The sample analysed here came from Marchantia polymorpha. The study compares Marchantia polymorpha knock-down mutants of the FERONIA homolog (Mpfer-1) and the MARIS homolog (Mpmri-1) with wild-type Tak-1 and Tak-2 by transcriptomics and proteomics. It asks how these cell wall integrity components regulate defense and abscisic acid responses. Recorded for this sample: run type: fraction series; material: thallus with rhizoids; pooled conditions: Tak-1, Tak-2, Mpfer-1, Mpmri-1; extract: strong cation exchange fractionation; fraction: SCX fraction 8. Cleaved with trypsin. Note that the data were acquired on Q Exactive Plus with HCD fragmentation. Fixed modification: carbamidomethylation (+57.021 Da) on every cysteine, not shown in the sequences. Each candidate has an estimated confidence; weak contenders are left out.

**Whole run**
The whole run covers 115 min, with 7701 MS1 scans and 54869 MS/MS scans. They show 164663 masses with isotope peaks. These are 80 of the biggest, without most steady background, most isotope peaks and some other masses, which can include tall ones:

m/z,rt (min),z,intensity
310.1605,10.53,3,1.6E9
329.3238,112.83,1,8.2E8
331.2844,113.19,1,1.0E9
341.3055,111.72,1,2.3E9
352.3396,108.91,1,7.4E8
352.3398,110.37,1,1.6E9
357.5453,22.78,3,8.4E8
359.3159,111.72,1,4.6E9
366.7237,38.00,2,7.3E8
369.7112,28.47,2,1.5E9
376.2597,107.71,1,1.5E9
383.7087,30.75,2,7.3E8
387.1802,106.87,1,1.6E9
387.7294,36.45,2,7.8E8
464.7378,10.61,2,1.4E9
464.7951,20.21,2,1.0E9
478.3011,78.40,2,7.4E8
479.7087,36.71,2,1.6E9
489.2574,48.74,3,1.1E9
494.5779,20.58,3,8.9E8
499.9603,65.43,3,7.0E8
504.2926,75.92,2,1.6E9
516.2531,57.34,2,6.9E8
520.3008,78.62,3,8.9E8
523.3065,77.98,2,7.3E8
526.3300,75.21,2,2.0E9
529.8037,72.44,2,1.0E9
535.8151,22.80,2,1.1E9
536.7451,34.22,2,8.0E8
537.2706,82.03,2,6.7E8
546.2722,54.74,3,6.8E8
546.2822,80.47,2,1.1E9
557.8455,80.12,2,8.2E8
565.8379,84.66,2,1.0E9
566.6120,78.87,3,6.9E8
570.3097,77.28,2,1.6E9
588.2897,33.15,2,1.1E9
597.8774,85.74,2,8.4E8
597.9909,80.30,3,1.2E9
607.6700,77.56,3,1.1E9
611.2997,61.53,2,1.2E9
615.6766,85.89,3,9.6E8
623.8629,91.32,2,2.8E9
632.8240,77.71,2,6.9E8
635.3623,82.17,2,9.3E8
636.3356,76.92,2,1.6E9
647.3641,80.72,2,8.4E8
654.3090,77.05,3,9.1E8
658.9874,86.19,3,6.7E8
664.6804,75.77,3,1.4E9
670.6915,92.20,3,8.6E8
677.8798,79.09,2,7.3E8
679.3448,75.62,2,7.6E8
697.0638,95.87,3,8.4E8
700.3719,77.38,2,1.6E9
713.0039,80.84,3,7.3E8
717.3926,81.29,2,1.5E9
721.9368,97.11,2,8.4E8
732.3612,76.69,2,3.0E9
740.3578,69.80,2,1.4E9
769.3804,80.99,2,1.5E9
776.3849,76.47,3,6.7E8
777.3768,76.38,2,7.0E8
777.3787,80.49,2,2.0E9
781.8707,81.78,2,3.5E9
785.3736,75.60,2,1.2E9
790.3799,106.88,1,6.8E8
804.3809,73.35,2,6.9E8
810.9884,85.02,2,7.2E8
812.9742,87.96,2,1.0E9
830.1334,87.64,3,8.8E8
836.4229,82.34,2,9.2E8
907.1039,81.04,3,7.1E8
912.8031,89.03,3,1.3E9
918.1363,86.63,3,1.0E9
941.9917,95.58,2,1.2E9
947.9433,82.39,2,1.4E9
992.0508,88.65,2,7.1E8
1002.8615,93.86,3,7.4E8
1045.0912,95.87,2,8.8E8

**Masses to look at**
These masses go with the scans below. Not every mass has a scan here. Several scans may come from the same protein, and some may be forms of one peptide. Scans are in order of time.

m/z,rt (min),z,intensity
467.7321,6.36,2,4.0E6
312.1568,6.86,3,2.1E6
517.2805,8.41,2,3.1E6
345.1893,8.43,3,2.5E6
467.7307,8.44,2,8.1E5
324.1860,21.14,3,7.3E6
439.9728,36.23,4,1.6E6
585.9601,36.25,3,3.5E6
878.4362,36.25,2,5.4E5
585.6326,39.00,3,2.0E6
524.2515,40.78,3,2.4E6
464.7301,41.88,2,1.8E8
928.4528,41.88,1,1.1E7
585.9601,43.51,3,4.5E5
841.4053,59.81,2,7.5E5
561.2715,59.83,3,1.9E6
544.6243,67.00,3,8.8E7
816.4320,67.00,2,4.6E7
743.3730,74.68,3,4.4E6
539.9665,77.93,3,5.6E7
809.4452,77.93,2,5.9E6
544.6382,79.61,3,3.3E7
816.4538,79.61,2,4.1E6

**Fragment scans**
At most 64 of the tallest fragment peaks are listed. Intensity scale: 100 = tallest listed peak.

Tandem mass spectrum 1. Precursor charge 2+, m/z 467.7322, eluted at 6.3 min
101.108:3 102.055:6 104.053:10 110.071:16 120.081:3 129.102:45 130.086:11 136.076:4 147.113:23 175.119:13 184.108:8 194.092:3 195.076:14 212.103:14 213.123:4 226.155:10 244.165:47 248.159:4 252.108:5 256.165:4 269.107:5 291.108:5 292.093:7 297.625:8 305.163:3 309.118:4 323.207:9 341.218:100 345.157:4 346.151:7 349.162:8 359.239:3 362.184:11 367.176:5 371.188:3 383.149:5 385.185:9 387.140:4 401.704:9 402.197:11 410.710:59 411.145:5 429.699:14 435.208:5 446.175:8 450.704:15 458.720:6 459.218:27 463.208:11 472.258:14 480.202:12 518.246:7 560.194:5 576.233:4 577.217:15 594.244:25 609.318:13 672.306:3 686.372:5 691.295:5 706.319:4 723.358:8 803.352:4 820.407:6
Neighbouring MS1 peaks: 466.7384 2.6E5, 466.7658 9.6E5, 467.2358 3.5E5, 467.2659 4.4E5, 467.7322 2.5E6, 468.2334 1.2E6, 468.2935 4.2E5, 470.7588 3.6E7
Assigned peaks: [(101.108, "Imm-K"), (104.053, "Imm-M"), (110.071, "Imm-H"), (129.102, "y1-H2O"), (130.086, "y1-NH3"), (147.113, "y1"), (184.108, "a2"), (194.092, "b2-H2O"), (195.076, "b2-NH3"), (212.103, "b2"), (226.155, "y2-H2O"), (244.165, "y2"), (252.108, "int NH"), (269.107, "int HM"), (297.625, "b5 2+"), (305.163, "y5 2+"), (309.118, "b3-NH3"), (323.207, "y3-H2O"), (341.218, "y3"), (346.151, "b6 2+"), (349.162, "int PNH"), (362.184, "y6 2+"), (383.149, "int NHM"), (402.197, "y7-NH3 2+"), (410.710, "y7 2+"), (435.208, "a4"), (446.175, "b4-NH3"), (458.720, "p-H2O 2+"), (459.218, "p-NH3 2+"), (463.208, "b4"), (472.258, "y4"), (480.202, "int PNHM"), (576.233, "b5-H2O"), (577.217, "b5-NH3"), (594.244, "b5"), (609.318, "y5"), (691.295, "b6"), (723.358, "y6"), (820.407, "y7")]
Match: NPNHMPPK
Confidence in the match: very high
Other possibilities: none
From: Tyrosinase copper-binding domain-containing protein (Mp_5g14440, A0AAF6BIC2)

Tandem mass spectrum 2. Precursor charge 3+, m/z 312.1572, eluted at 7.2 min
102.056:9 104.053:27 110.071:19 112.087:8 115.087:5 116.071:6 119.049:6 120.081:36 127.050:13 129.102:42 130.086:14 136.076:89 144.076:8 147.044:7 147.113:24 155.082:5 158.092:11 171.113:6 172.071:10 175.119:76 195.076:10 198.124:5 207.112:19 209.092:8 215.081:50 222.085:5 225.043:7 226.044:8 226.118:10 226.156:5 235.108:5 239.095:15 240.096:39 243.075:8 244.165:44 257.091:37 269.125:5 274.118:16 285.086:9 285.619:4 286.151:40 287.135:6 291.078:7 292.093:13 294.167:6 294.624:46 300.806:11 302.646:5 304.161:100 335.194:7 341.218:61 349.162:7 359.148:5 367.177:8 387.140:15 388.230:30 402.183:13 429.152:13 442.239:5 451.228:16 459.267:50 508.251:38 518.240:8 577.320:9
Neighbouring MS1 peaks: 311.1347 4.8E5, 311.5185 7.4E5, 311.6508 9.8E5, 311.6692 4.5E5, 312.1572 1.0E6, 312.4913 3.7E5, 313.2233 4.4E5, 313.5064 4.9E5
Same neutral mass as scan 1, at another charge. The peaks in common include that scan's y1, y2 and y3.
Assigned peaks: [(104.053, "Imm-M"), (110.071, "Imm-H"), (129.102, "y1-H2O"), (130.086, "y1-NH3"), (147.113, "y1"), (171.113, "y3 2+"), (195.076, "b2-NH3"), (226.156, "y2-H2O"), (244.165, "y2"), (341.218, "y3")]
Match: NPNHMPPK
Confidence in the match: moderate
Other possibilities: none
From: Tyrosinase copper-binding domain-containing protein (Mp_5g14440, A0AAF6BIC2), if the peptide is right

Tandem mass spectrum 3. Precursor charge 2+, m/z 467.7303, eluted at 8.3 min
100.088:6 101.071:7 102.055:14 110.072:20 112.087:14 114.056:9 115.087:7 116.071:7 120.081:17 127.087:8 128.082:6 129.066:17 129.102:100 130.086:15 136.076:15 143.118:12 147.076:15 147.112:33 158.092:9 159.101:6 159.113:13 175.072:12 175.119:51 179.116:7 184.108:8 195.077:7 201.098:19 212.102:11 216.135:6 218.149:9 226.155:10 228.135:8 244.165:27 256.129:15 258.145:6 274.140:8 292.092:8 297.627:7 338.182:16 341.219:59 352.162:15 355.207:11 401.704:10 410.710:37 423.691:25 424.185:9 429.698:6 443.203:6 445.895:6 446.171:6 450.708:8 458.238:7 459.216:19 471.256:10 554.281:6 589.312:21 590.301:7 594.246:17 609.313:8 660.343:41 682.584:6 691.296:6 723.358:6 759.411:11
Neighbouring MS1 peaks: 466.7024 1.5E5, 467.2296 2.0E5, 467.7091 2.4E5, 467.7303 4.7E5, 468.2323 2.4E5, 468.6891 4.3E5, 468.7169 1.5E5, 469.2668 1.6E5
The same precursor as scan 1, but 2 min later. The peaks in common include that scan's b5 2+, b6, y1, y2, y3, y5, y6 and y7 2+.
Assigned peaks: [(110.072, "Imm-H"), (129.102, "y1-H2O"), (130.086, "y1-NH3"), (147.112, "y1"), (184.108, "a2"), (195.077, "b2-NH3"), (212.102, "b2"), (226.155, "y2-H2O"), (244.165, "y2"), (297.627, "b5 2+"), (341.219, "y3"), (410.710, "y7 2+"), (446.171, "b4-NH3"), (459.216, "p-NH3 2+"), (594.246, "b5"), (609.313, "y5"), (691.296, "b6"), (723.358, "y6")]
Match: NPNHMPPK
Confidence in the match: very high
Other possibilities: none
From: Tyrosinase copper-binding domain-containing protein (Mp_5g14440, A0AAF6BIC2)

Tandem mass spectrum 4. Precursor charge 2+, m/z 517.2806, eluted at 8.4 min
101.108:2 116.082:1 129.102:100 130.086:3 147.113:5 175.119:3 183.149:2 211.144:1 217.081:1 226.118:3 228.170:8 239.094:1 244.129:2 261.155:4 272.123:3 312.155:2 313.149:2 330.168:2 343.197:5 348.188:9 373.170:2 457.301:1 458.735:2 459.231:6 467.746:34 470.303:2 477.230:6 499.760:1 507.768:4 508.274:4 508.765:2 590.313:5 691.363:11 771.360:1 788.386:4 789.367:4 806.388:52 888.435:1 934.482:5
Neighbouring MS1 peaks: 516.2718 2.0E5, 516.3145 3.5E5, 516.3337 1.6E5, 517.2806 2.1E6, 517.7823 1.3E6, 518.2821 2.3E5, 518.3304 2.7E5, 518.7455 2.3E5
Assigned peaks: [(101.108, "Imm-K"), (129.102, "y1-H2O"), (130.086, "y1-NH3"), (147.113, "y1"), (211.144, "b2-NH3"), (217.081, "int DT"), (228.170, "b2"), (244.129, "y2-NH3"), (261.155, "y2"), (312.155, "int DTL-H2O"), (330.168, "int DTL"), (343.197, "b3"), (348.188, "y3"), (458.735, "y8-H2O 2+"), (459.231, "y8-NH3 2+"), (467.746, "y8 2+"), (477.230, "y4"), (508.274, "p-H2O 2+"), (508.765, "p-NH3 2+"), (590.313, "y5"), (691.363, "y6"), (789.367, "y7-NH3"), (806.388, "y7"), (934.482, "y8")]
Match: VKDTLESNK
Confidence in the match: very high
Other possibilities: none
From: a variant or close relative of Tyrosinase copper-binding domain-containing protein (Mp_5g14440, A0AAF6BIC2)

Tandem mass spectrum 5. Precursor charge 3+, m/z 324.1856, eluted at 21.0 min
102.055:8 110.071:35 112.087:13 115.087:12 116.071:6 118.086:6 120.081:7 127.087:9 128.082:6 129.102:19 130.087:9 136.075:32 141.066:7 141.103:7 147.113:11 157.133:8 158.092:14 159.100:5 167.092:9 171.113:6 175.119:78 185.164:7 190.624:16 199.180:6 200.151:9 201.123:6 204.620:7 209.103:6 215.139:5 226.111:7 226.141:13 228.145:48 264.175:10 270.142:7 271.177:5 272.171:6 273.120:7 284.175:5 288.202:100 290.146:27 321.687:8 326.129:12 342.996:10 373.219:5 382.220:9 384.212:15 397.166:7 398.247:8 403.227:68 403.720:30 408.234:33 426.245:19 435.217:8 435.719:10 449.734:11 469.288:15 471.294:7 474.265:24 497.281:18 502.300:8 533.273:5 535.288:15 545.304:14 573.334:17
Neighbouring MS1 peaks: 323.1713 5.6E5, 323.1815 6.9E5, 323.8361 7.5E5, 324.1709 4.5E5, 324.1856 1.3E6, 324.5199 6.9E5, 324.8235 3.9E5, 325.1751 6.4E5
Assigned peaks: [(112.087, "Imm-R-NH3"), (158.092, "y1-NH3"), (175.119, "y1"), (200.151, "a2"), (204.620, "b4-H2O 2+"), (228.145, "b2"), (270.142, "int APT"), (271.177, "y2-NH3"), (288.202, "y2"), (398.247, "a4"), (403.227, "y3"), (408.234, "b4-H2O"), (426.245, "b4"), (469.288, "a5"), (474.265, "y4"), (497.281, "b5"), (545.304, "y5")]
Match: RAPTAADLR
Confidence in the match: very high
Other possibilities: none
From: a variant or close relative of Tyrosinase copper-binding domain-containing protein (Mp_5g14440, A0AAF6BIC2)

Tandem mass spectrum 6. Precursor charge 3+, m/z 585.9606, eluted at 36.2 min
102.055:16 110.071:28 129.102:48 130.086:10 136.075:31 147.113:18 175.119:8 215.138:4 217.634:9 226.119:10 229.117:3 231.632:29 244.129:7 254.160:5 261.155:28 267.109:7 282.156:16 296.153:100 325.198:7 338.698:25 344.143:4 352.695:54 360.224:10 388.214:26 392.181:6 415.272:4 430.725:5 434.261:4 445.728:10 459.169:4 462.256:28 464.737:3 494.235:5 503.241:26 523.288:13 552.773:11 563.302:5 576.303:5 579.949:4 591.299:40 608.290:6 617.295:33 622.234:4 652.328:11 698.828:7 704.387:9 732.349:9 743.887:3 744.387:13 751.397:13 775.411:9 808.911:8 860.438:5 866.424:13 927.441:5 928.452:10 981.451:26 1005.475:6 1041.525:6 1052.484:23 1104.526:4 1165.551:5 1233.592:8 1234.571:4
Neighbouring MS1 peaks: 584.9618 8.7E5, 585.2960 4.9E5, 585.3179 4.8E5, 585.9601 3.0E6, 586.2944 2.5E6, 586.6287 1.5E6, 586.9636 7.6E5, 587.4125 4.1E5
Assigned peaks: [(102.055, "Imm-E"), (110.071, "Imm-H"), (129.102, "y1-H2O"), (130.086, "y1-NH3"), (136.075, "Imm-Y"), (147.113, "y1"), (229.117, "int VE"), (231.632, "b4 2+"), (244.129, "y2-NH3"), (254.160, "b2"), (261.155, "y2"), (267.109, "int HE"), (296.153, "b5 2+"), (325.198, "b3"), (344.143, "int DVE"), (352.695, "b6 2+"), (360.224, "y3"), (388.214, "b7 2+"), (392.181, "int VEY"), (434.261, "a4"), (445.728, "b8 2+"), (459.169, "int N(deam)DVE"), (462.256, "b4"), (494.235, "b9-H2O 2+"), (503.241, "b9 2+"), (523.288, "y4"), (552.773, "b10 2+"), (563.302, "a5"), (591.299, "b5"), (608.290, "b11-H2O 2+"), (617.295, "b11 2+"), (652.328, "y5"), (698.828, "b12 2+"), (704.387, "b6"), (751.397, "y6"), (866.424, "y7"), (981.451, "y8"), (1005.475, "b9"), (1052.484, "y9"), (1233.592, "b11")]
Match: RPAHELAN(deam)DVEYVNK
Confidence in the match: very high
Other possibilities: none
From: Tyrosinase copper-binding domain-containing protein (Mp_5g14440, A0AAF6BIC2)

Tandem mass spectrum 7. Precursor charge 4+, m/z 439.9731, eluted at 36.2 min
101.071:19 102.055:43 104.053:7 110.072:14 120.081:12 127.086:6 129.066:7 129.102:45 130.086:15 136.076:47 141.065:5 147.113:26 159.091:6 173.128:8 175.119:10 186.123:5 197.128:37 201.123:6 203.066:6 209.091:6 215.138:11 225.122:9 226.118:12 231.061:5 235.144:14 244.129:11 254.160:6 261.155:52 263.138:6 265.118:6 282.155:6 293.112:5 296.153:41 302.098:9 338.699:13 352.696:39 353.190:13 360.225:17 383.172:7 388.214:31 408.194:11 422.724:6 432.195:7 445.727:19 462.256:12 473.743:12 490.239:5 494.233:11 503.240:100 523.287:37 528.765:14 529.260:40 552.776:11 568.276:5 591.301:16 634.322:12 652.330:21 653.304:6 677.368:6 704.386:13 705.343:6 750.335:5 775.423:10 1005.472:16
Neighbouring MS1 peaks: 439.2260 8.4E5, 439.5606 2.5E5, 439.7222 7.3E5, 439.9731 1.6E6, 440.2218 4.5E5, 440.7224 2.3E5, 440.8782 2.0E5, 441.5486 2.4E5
Assigned peaks: [(102.055, "Imm-E"), (110.072, "Imm-H"), (129.102, "y1-H2O"), (130.086, "y1-NH3"), (136.076, "Imm-Y"), (147.113, "y1"), (203.066, "int N(deam)D-CO"), (231.061, "int N(deam)D"), (235.144, "int YV-CO"), (244.129, "y2-NH3"), (254.160, "b2"), (261.155, "y2"), (263.138, "int YV"), (265.118, "int EY-CO"), (293.112, "int EY"), (296.153, "b5 2+"), (302.098, "int AN(deam)D"), (352.696, "b6 2+"), (360.225, "y3"), (388.214, "b7 2+"), (445.727, "b8 2+"), (462.256, "b4"), (494.233, "b9-H2O 2+"), (503.240, "b9 2+"), (523.287, "y4"), (552.776, "b10 2+"), (591.301, "b5"), (634.322, "y5-H2O"), (652.330, "y5"), (704.386, "b6"), (775.423, "b7"), (1005.472, "b9")]
Match: RPAHELAN(deam)DVEYVNK via the M+1 peak
Confidence in the match: high
Other possibilities: none
From: Tyrosinase copper-binding domain-containing protein (Mp_5g14440, A0AAF6BIC2)

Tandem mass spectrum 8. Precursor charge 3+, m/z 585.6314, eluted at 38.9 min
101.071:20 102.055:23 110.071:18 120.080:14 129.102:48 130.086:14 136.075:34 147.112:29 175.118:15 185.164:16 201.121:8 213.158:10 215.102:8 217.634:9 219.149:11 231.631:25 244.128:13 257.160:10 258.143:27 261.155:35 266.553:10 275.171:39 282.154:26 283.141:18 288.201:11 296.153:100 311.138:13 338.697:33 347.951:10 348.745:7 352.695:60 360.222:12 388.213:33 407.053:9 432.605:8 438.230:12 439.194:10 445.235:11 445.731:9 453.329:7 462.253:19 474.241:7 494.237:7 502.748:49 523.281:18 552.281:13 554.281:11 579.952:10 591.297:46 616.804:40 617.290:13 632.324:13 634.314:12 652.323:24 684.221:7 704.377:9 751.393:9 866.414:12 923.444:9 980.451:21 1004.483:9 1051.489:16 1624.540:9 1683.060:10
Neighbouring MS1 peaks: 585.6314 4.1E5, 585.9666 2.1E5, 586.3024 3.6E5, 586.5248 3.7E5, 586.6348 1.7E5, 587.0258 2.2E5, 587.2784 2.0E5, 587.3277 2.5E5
Against scan 6, the neutral mass is about 0.99 Da lighter. Recurring here: scan 6's b7 2+, y1, y2, y3, y4, y5, y6 and y7. Moved by the same mass, divided by the ion's charge: scan 6's b8 2+ to 445.235, b9 to 1004.483, b9 2+ to 502.748, b10 2+ to 552.281, b11 2+ to 616.804.
Assigned peaks: [(102.055, "Imm-E"), (110.071, "Imm-H"), (129.102, "y1-H2O"), (130.086, "y1-NH3"), (136.075, "Imm-Y"), (147.112, "y1"), (215.102, "int DV"), (231.631, "b4 2+"), (244.128, "y2-NH3"), (261.155, "y2"), (296.153, "b5 2+"), (352.695, "b6 2+"), (360.222, "y3"), (388.213, "b7 2+"), (445.235, "b8 2+"), (462.253, "b4"), (494.237, "b9-NH3 2+"), (502.748, "b9 2+"), (523.281, "y4"), (552.281, "b10 2+"), (579.952, "p-NH3 3+"), (591.297, "b5"), (616.804, "b11 2+"), (634.314, "y5-H2O"), (652.323, "y5"), (704.377, "b6"), (751.393, "y6"), (866.414, "y7"), (980.451, "y8"), (1004.483, "b9"), (1051.489, "y9")]
Match: RPAHELANDVEYVNK
Confidence in the match: very high
Other possibilities: none
From: Tyrosinase copper-binding domain-containing protein (Mp_5g14440, A0AAF6BIC2)

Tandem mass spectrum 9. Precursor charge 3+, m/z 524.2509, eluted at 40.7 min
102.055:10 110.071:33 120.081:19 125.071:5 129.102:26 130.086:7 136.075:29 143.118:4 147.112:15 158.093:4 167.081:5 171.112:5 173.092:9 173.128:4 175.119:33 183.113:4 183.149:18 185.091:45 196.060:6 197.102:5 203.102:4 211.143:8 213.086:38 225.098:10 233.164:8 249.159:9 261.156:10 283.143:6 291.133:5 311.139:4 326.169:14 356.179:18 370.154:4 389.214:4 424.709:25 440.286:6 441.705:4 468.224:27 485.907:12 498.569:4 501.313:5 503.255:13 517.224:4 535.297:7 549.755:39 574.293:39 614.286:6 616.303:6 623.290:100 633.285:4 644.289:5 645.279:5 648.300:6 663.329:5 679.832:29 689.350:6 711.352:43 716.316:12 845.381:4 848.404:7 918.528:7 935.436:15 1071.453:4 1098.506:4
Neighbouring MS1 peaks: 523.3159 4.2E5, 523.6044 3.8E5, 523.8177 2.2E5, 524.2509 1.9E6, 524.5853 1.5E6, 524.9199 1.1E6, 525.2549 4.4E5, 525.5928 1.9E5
Assigned peaks: [(110.071, "Imm-H"), (120.081, "Imm-F"), (136.075, "Imm-Y"), (158.093, "y1-NH3"), (175.119, "y1"), (183.149, "int PI-CO"), (185.091, "a2"), (197.102, "int SH-CO"), (211.143, "int PI"), (213.086, "b2"), (225.098, "int SH"), (283.143, "int FY-CO"), (311.139, "int FY"), (326.169, "b3"), (356.179, "y6 2+"), (389.214, "y3"), (424.709, "y7 2+"), (468.224, "y8 2+"), (485.907, "y12 3+"), (503.255, "y4"), (549.755, "y9 2+"), (574.293, "y5"), (614.286, "y10-H2O 2+"), (623.290, "y10 2+"), (679.832, "y11 2+"), (711.352, "y6"), (848.404, "y7"), (935.436, "y8"), (1098.506, "y9")]
Match: DPIFYSHHANVDR
Confidence in the match: low
Other possibilities: DPLFYSHHANVDR [low]
I/L variants: identical fragment masses.
From: Tyrosinase copper-binding domain-containing protein (Mp_5g14440, A0AAF6BIC2)

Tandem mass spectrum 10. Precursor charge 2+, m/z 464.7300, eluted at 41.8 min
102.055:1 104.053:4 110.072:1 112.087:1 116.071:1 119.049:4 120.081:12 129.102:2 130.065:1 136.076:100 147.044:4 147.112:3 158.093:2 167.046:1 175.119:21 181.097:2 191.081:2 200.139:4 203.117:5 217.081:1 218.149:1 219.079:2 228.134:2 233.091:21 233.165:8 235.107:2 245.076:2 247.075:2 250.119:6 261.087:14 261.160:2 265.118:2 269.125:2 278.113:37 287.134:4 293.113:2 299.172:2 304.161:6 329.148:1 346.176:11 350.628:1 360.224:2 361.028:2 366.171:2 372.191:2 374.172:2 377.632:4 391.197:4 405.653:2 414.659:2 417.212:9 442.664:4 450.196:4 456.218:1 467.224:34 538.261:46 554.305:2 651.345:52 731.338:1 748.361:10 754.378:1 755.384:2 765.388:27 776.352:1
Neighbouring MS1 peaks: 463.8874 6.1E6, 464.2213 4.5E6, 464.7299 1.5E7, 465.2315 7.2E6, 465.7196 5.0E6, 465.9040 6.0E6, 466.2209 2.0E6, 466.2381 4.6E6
Assigned peaks: [(102.055, "Imm-E"), (112.087, "Imm-R-NH3"), (136.076, "Imm-Y"), (158.093, "y1-NH3"), (175.119, "y1"), (200.139, "int NL-CO"), (228.134, "int NL"), (235.107, "int AY"), (250.119, "a2"), (261.087, "b2-NH3"), (265.118, "int YE-CO"), (278.113, "b2"), (287.134, "y2-NH3"), (293.113, "int YE"), (299.172, "int NLA"), (304.161, "y2"), (374.172, "b3-NH3"), (391.197, "b3"), (450.196, "y3-NH3"), (456.218, "p-NH3 2+"), (467.224, "y3"), (538.261, "y4"), (651.345, "y5"), (748.361, "y6-NH3"), (765.388, "y6")]
Match: YNLAYER
Confidence in the match: very high
Other possibilities: none
From: Tyrosinase copper-binding domain-containing protein (Mp_5g14440, A0AAF6BIC2)

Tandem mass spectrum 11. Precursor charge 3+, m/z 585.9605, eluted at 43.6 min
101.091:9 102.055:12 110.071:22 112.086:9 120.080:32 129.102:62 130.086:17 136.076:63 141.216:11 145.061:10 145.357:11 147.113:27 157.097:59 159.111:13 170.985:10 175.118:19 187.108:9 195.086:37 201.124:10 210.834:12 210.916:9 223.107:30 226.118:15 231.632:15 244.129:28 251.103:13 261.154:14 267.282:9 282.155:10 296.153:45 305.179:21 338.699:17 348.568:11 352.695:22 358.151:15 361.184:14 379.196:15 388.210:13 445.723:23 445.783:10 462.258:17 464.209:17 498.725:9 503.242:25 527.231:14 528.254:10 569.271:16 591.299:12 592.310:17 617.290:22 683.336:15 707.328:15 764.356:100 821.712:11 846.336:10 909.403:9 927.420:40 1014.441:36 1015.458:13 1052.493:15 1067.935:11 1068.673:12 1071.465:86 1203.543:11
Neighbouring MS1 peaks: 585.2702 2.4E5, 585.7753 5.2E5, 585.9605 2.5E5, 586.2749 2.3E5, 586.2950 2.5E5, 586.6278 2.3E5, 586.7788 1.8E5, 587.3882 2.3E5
The same precursor as scan 6, but 7 min later. The peaks in common include that scan's b6 2+, b7 2+, b8 2+, b9 2+, b11 2+, y1, y2 and y9.
Assigned peaks: [(102.055, "Imm-E"), (110.071, "Imm-H"), (112.086, "Imm-R-NH3"), (129.102, "y1-H2O"), (130.086, "y1-NH3"), (136.076, "Imm-Y"), (147.113, "y1"), (231.632, "b4 2+"), (244.129, "y2-NH3"), (261.154, "y2"), (296.153, "b5 2+"), (352.695, "b6 2+"), (388.210, "b7 2+"), (445.723, "b8 2+"), (462.258, "b4"), (503.242, "b9 2+"), (591.299, "b5"), (617.290, "b11 2+"), (707.328, "y12-H2O 2+"), (1052.493, "y9")]
Match: RPAHELAN(deam)DVEYVNK
Confidence in the match: very high
Other possibilities: none
From: Tyrosinase copper-binding domain-containing protein (Mp_5g14440, A0AAF6BIC2)

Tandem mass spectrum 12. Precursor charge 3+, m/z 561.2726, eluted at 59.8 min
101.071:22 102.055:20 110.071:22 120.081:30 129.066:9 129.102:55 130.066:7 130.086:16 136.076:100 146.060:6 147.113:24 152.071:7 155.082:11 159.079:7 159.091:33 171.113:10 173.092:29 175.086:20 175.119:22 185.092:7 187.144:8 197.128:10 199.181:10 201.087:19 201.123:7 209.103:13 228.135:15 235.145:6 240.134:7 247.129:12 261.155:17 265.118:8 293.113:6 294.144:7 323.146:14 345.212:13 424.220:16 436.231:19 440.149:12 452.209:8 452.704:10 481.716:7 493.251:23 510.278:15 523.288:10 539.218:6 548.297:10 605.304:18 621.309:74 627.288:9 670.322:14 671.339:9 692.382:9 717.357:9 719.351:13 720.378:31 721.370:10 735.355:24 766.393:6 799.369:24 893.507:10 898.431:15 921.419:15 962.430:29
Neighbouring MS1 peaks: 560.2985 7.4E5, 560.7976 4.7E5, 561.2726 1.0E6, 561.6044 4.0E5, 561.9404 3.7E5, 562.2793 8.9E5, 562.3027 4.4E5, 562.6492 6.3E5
Assigned peaks: [(101.071, "Imm-Q"), (102.055, "Imm-E"), (110.071, "Imm-H"), (129.102, "y1-H2O"), (130.086, "y1-NH3"), (136.076, "Imm-Y"), (147.113, "y1"), (171.113, "int LG"), (209.103, "b2"), (228.135, "int NL"), (247.129, "b5 2+"), (261.155, "y2"), (265.118, "int YE-CO"), (293.113, "int YE"), (323.146, "b3"), (424.220, "y3"), (436.231, "b4"), (440.149, "int YEM(ox)"), (481.716, "y7 2+"), (493.251, "b5"), (523.288, "y4"), (539.218, "int VYEM(ox)"), (621.309, "b6"), (670.322, "y5"), (692.382, "a7"), (720.378, "b7"), (799.369, "y6"), (898.431, "y7-CH4SO"), (962.430, "y7")]
Match: HANLGQVYEM(ox)VYNK
Confidence in the match: very high
Other possibilities: none
From: Tyrosinase copper-binding domain-containing protein (Mp_5g14440, A0AAF6BIC2)

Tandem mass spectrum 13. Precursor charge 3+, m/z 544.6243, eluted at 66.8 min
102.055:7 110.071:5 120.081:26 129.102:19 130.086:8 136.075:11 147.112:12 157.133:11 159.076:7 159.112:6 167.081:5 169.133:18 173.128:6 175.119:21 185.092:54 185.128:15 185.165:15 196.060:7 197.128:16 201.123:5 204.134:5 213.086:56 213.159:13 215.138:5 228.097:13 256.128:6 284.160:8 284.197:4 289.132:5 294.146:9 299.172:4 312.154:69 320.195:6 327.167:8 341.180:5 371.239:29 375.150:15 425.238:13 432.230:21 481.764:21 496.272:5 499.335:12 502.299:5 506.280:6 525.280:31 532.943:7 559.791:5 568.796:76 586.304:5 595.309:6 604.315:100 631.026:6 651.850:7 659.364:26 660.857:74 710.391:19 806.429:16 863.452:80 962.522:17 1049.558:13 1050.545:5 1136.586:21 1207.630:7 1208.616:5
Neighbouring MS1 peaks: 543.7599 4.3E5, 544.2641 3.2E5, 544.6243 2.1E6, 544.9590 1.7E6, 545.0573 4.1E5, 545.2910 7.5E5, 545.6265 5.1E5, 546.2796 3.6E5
Assigned peaks: [(120.081, "Imm-F"), (157.133, "int LA-CO"), (159.076, "int AS"), (169.133, "int PV-CO"), (175.119, "y1"), (185.092, "a2"), (185.128, "int LA"), (185.165, "int VL-CO"), (197.128, "int PV"), (213.086, "b2"), (213.159, "int VL"), (284.160, "a3"), (284.197, "int VLA"), (289.132, "int CK"), (294.146, "b3-H2O"), (312.154, "b3"), (371.239, "y3"), (425.238, "b4"), (432.230, "y7 2+"), (481.764, "y8 2+"), (496.272, "b5"), (499.335, "y4"), (506.280, "y14 3+"), (525.280, "y9 2+"), (559.791, "y10-H2O 2+"), (568.796, "y10 2+"), (595.309, "y11-H2O 2+"), (604.315, "y11 2+"), (651.850, "y12-H2O 2+"), (659.364, "y5"), (660.857, "y12 2+"), (710.391, "y13 2+"), (806.429, "y6"), (863.452, "y7"), (962.522, "y8"), (1049.558, "y9"), (1136.586, "y10"), (1207.630, "y11")]
Match: DPVLASSVGFCKPVR
Confidence in the match: very high
Other possibilities: none
From: Tyrosinase copper-binding domain-containing protein (Mp_5g14440, A0AAF6BIC2)

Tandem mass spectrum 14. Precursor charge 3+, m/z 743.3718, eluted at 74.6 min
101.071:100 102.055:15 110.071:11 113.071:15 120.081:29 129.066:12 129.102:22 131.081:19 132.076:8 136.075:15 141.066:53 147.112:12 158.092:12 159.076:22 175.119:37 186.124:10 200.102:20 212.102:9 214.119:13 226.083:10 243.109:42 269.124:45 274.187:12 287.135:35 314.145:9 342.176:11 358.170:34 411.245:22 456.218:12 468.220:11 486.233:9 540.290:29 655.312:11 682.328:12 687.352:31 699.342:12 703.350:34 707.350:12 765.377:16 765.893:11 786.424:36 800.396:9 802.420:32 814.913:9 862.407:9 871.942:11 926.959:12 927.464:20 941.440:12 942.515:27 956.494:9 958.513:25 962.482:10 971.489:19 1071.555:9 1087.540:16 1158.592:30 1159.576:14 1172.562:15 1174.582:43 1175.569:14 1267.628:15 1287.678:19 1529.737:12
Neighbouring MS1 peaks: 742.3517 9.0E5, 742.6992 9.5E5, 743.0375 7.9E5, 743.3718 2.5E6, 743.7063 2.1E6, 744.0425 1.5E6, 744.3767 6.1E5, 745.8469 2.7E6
Assigned peaks: none made
Match: no reliable match

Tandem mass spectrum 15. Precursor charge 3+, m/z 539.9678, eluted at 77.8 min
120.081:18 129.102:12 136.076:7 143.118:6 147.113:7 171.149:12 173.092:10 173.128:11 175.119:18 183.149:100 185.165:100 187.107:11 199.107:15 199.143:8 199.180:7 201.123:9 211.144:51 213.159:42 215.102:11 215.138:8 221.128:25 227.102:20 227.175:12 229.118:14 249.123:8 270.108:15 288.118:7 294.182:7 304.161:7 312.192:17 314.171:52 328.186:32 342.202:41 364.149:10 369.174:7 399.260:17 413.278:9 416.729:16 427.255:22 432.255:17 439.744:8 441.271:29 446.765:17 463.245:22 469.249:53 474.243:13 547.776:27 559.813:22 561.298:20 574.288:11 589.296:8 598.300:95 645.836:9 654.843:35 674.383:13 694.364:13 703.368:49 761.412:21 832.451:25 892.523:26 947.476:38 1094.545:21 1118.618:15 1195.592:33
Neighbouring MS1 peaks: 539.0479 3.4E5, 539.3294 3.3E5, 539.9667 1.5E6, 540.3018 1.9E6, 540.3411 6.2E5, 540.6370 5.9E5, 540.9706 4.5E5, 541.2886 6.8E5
Assigned peaks: [(120.081, "Imm-F"), (173.128, "int SL-CO"), (175.119, "y1"), (183.149, "int LP-CO"), (185.165, "a2"), (201.123, "int SL"), (211.144, "int LP"), (213.159, "b2"), (215.138, "int LT"), (221.128, "int TF-CO"), (249.123, "int TF"), (294.182, "int PLT-H2O"), (304.161, "y2"), (312.192, "int PLT"), (364.149, "int TFD"), (416.729, "y7 2+"), (432.255, "y3"), (469.249, "y12 3+"), (474.243, "y8 2+"), (547.776, "y9 2+"), (561.298, "y4"), (574.288, "int PLTFD"), (589.296, "y10-H2O 2+"), (598.300, "y10 2+"), (645.836, "y11-H2O 2+"), (654.843, "y11 2+"), (674.383, "y5"), (694.364, "y12-H2O 2+"), (703.368, "y12 2+"), (761.412, "y6"), (832.451, "y7"), (947.476, "y8"), (1094.545, "y9"), (1195.592, "y10")]
Match: VLPLTFDASLEKER
Confidence in the match: very high
Other possibilities: none
From: Tyrosinase copper-binding domain-containing protein (Mp_5g14440, A0AAF6BIC2)

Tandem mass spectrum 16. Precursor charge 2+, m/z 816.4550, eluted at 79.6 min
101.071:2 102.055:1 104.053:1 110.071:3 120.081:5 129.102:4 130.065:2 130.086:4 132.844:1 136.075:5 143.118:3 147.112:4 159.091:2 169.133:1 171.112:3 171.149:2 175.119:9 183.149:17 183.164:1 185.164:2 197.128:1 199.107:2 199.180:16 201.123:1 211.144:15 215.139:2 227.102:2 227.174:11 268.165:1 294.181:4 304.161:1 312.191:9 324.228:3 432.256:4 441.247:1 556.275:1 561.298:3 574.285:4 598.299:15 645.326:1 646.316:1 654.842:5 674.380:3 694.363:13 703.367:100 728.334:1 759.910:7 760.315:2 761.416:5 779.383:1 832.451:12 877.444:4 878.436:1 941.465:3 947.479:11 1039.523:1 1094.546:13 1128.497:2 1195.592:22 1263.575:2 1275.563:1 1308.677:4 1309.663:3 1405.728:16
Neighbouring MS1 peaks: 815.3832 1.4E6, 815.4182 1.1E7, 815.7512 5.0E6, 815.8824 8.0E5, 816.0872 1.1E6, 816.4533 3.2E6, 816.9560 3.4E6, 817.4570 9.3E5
Assigned peaks: [(102.055, "Imm-E"), (120.081, "Imm-F"), (175.119, "y1"), (183.149, "int LP-CO"), (197.128, "int LT-H2O"), (199.180, "a2"), (201.123, "int SL"), (211.144, "int LP"), (215.139, "int LT"), (227.174, "b2"), (294.181, "int PLT-H2O"), (304.161, "y2"), (312.191, "int PLT"), (324.228, "b3"), (432.256, "y3"), (561.298, "y4"), (574.285, "int PLTFD"), (598.299, "y10 2+"), (645.326, "int PLTFDA"), (654.842, "y11 2+"), (674.380, "y5"), (694.363, "y12-H2O 2+"), (703.367, "y12 2+"), (759.910, "y13 2+"), (761.416, "y6"), (832.451, "y7"), (947.479, "y8"), (1094.546, "y9"), (1195.592, "y10"), (1308.677, "y11"), (1405.728, "y12")]
Match: ILPLTFDASLEKER
Confidence in the match: very high
Other possibilities: none
From: a variant or close relative of Tyrosinase copper-binding domain-containing protein (Mp_5g14440, A0AAF6BIC2)

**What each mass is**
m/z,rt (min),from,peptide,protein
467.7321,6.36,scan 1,NPNHMPPK,Tyrosinase copper-binding domain-containing protein (A0AAF6BIC2)
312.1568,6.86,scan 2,NPNHMPPK (uncertain),"Tyrosinase copper-binding domain-containing protein (A0AAF6BIC2), if the peptide is right"
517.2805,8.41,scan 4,VKDTLESNK,a variant or close relative of Tyrosinase copper-binding domain-containing protein (A0AAF6BIC2)
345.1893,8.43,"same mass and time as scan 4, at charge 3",VKDTLESNK,a variant or close relative of Tyrosinase copper-binding domain-containing protein (A0AAF6BIC2)
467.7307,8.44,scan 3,NPNHMPPK,Tyrosinase copper-binding domain-containing protein (A0AAF6BIC2)
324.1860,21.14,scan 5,RAPTAADLR,a variant or close relative of Tyrosinase copper-binding domain-containing protein (A0AAF6BIC2)
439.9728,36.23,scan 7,RPAHELAN(deam)DVEYVNK via the M+1 peak,Tyrosinase copper-binding domain-containing protein (A0AAF6BIC2)
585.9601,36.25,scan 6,RPAHELAN(deam)DVEYVNK,Tyrosinase copper-binding domain-containing protein (A0AAF6BIC2)
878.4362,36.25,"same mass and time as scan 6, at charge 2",RPAHELAN(deam)DVEYVNK,Tyrosinase copper-binding domain-containing protein (A0AAF6BIC2)
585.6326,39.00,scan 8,RPAHELANDVEYVNK,Tyrosinase copper-binding domain-containing protein (A0AAF6BIC2)
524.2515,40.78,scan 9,DPIFYSHHANVDR (I or L uncertain),Tyrosinase copper-binding domain-containing protein (A0AAF6BIC2)
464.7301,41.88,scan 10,YNLAYER,Tyrosinase copper-binding domain-containing protein (A0AAF6BIC2)
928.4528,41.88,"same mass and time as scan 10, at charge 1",YNLAYER,Tyrosinase copper-binding domain-containing protein (A0AAF6BIC2)
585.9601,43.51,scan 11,RPAHELAN(deam)DVEYVNK,Tyrosinase copper-binding domain-containing protein (A0AAF6BIC2)
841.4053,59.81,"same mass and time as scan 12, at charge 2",HANLGQVYEM(ox)VYNK,Tyrosinase copper-binding domain-containing protein (A0AAF6BIC2)
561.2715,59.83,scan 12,HANLGQVYEM(ox)VYNK,Tyrosinase copper-binding domain-containing protein (A0AAF6BIC2)
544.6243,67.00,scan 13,DPVLASSVGFCKPVR,Tyrosinase copper-binding domain-containing protein (A0AAF6BIC2)
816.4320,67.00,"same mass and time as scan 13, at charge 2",DPVLASSVGFCKPVR,Tyrosinase copper-binding domain-containing protein (A0AAF6BIC2)
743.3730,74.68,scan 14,no label,-
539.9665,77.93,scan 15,VLPLTFDASLEKER,Tyrosinase copper-binding domain-containing protein (A0AAF6BIC2)
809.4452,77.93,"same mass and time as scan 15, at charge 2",VLPLTFDASLEKER,Tyrosinase copper-binding domain-containing protein (A0AAF6BIC2)
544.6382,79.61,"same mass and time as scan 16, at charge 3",ILPLTFDASLEKER,a variant or close relative of Tyrosinase copper-binding domain-containing protein (A0AAF6BIC2)
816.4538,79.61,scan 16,ILPLTFDASLEKER,a variant or close relative of Tyrosinase copper-binding domain-containing protein (A0AAF6BIC2)

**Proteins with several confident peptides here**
- Scans 1, 3, 4, 5, 6, 7, 8, 9, 10, 11, 12, 13, 15 and 16: 10 peptides of Tyrosinase copper-binding domain-containing protein (Mp_5g14440, A0AAF6BIC2) or of its close relatives. Scan 2 may belong here too.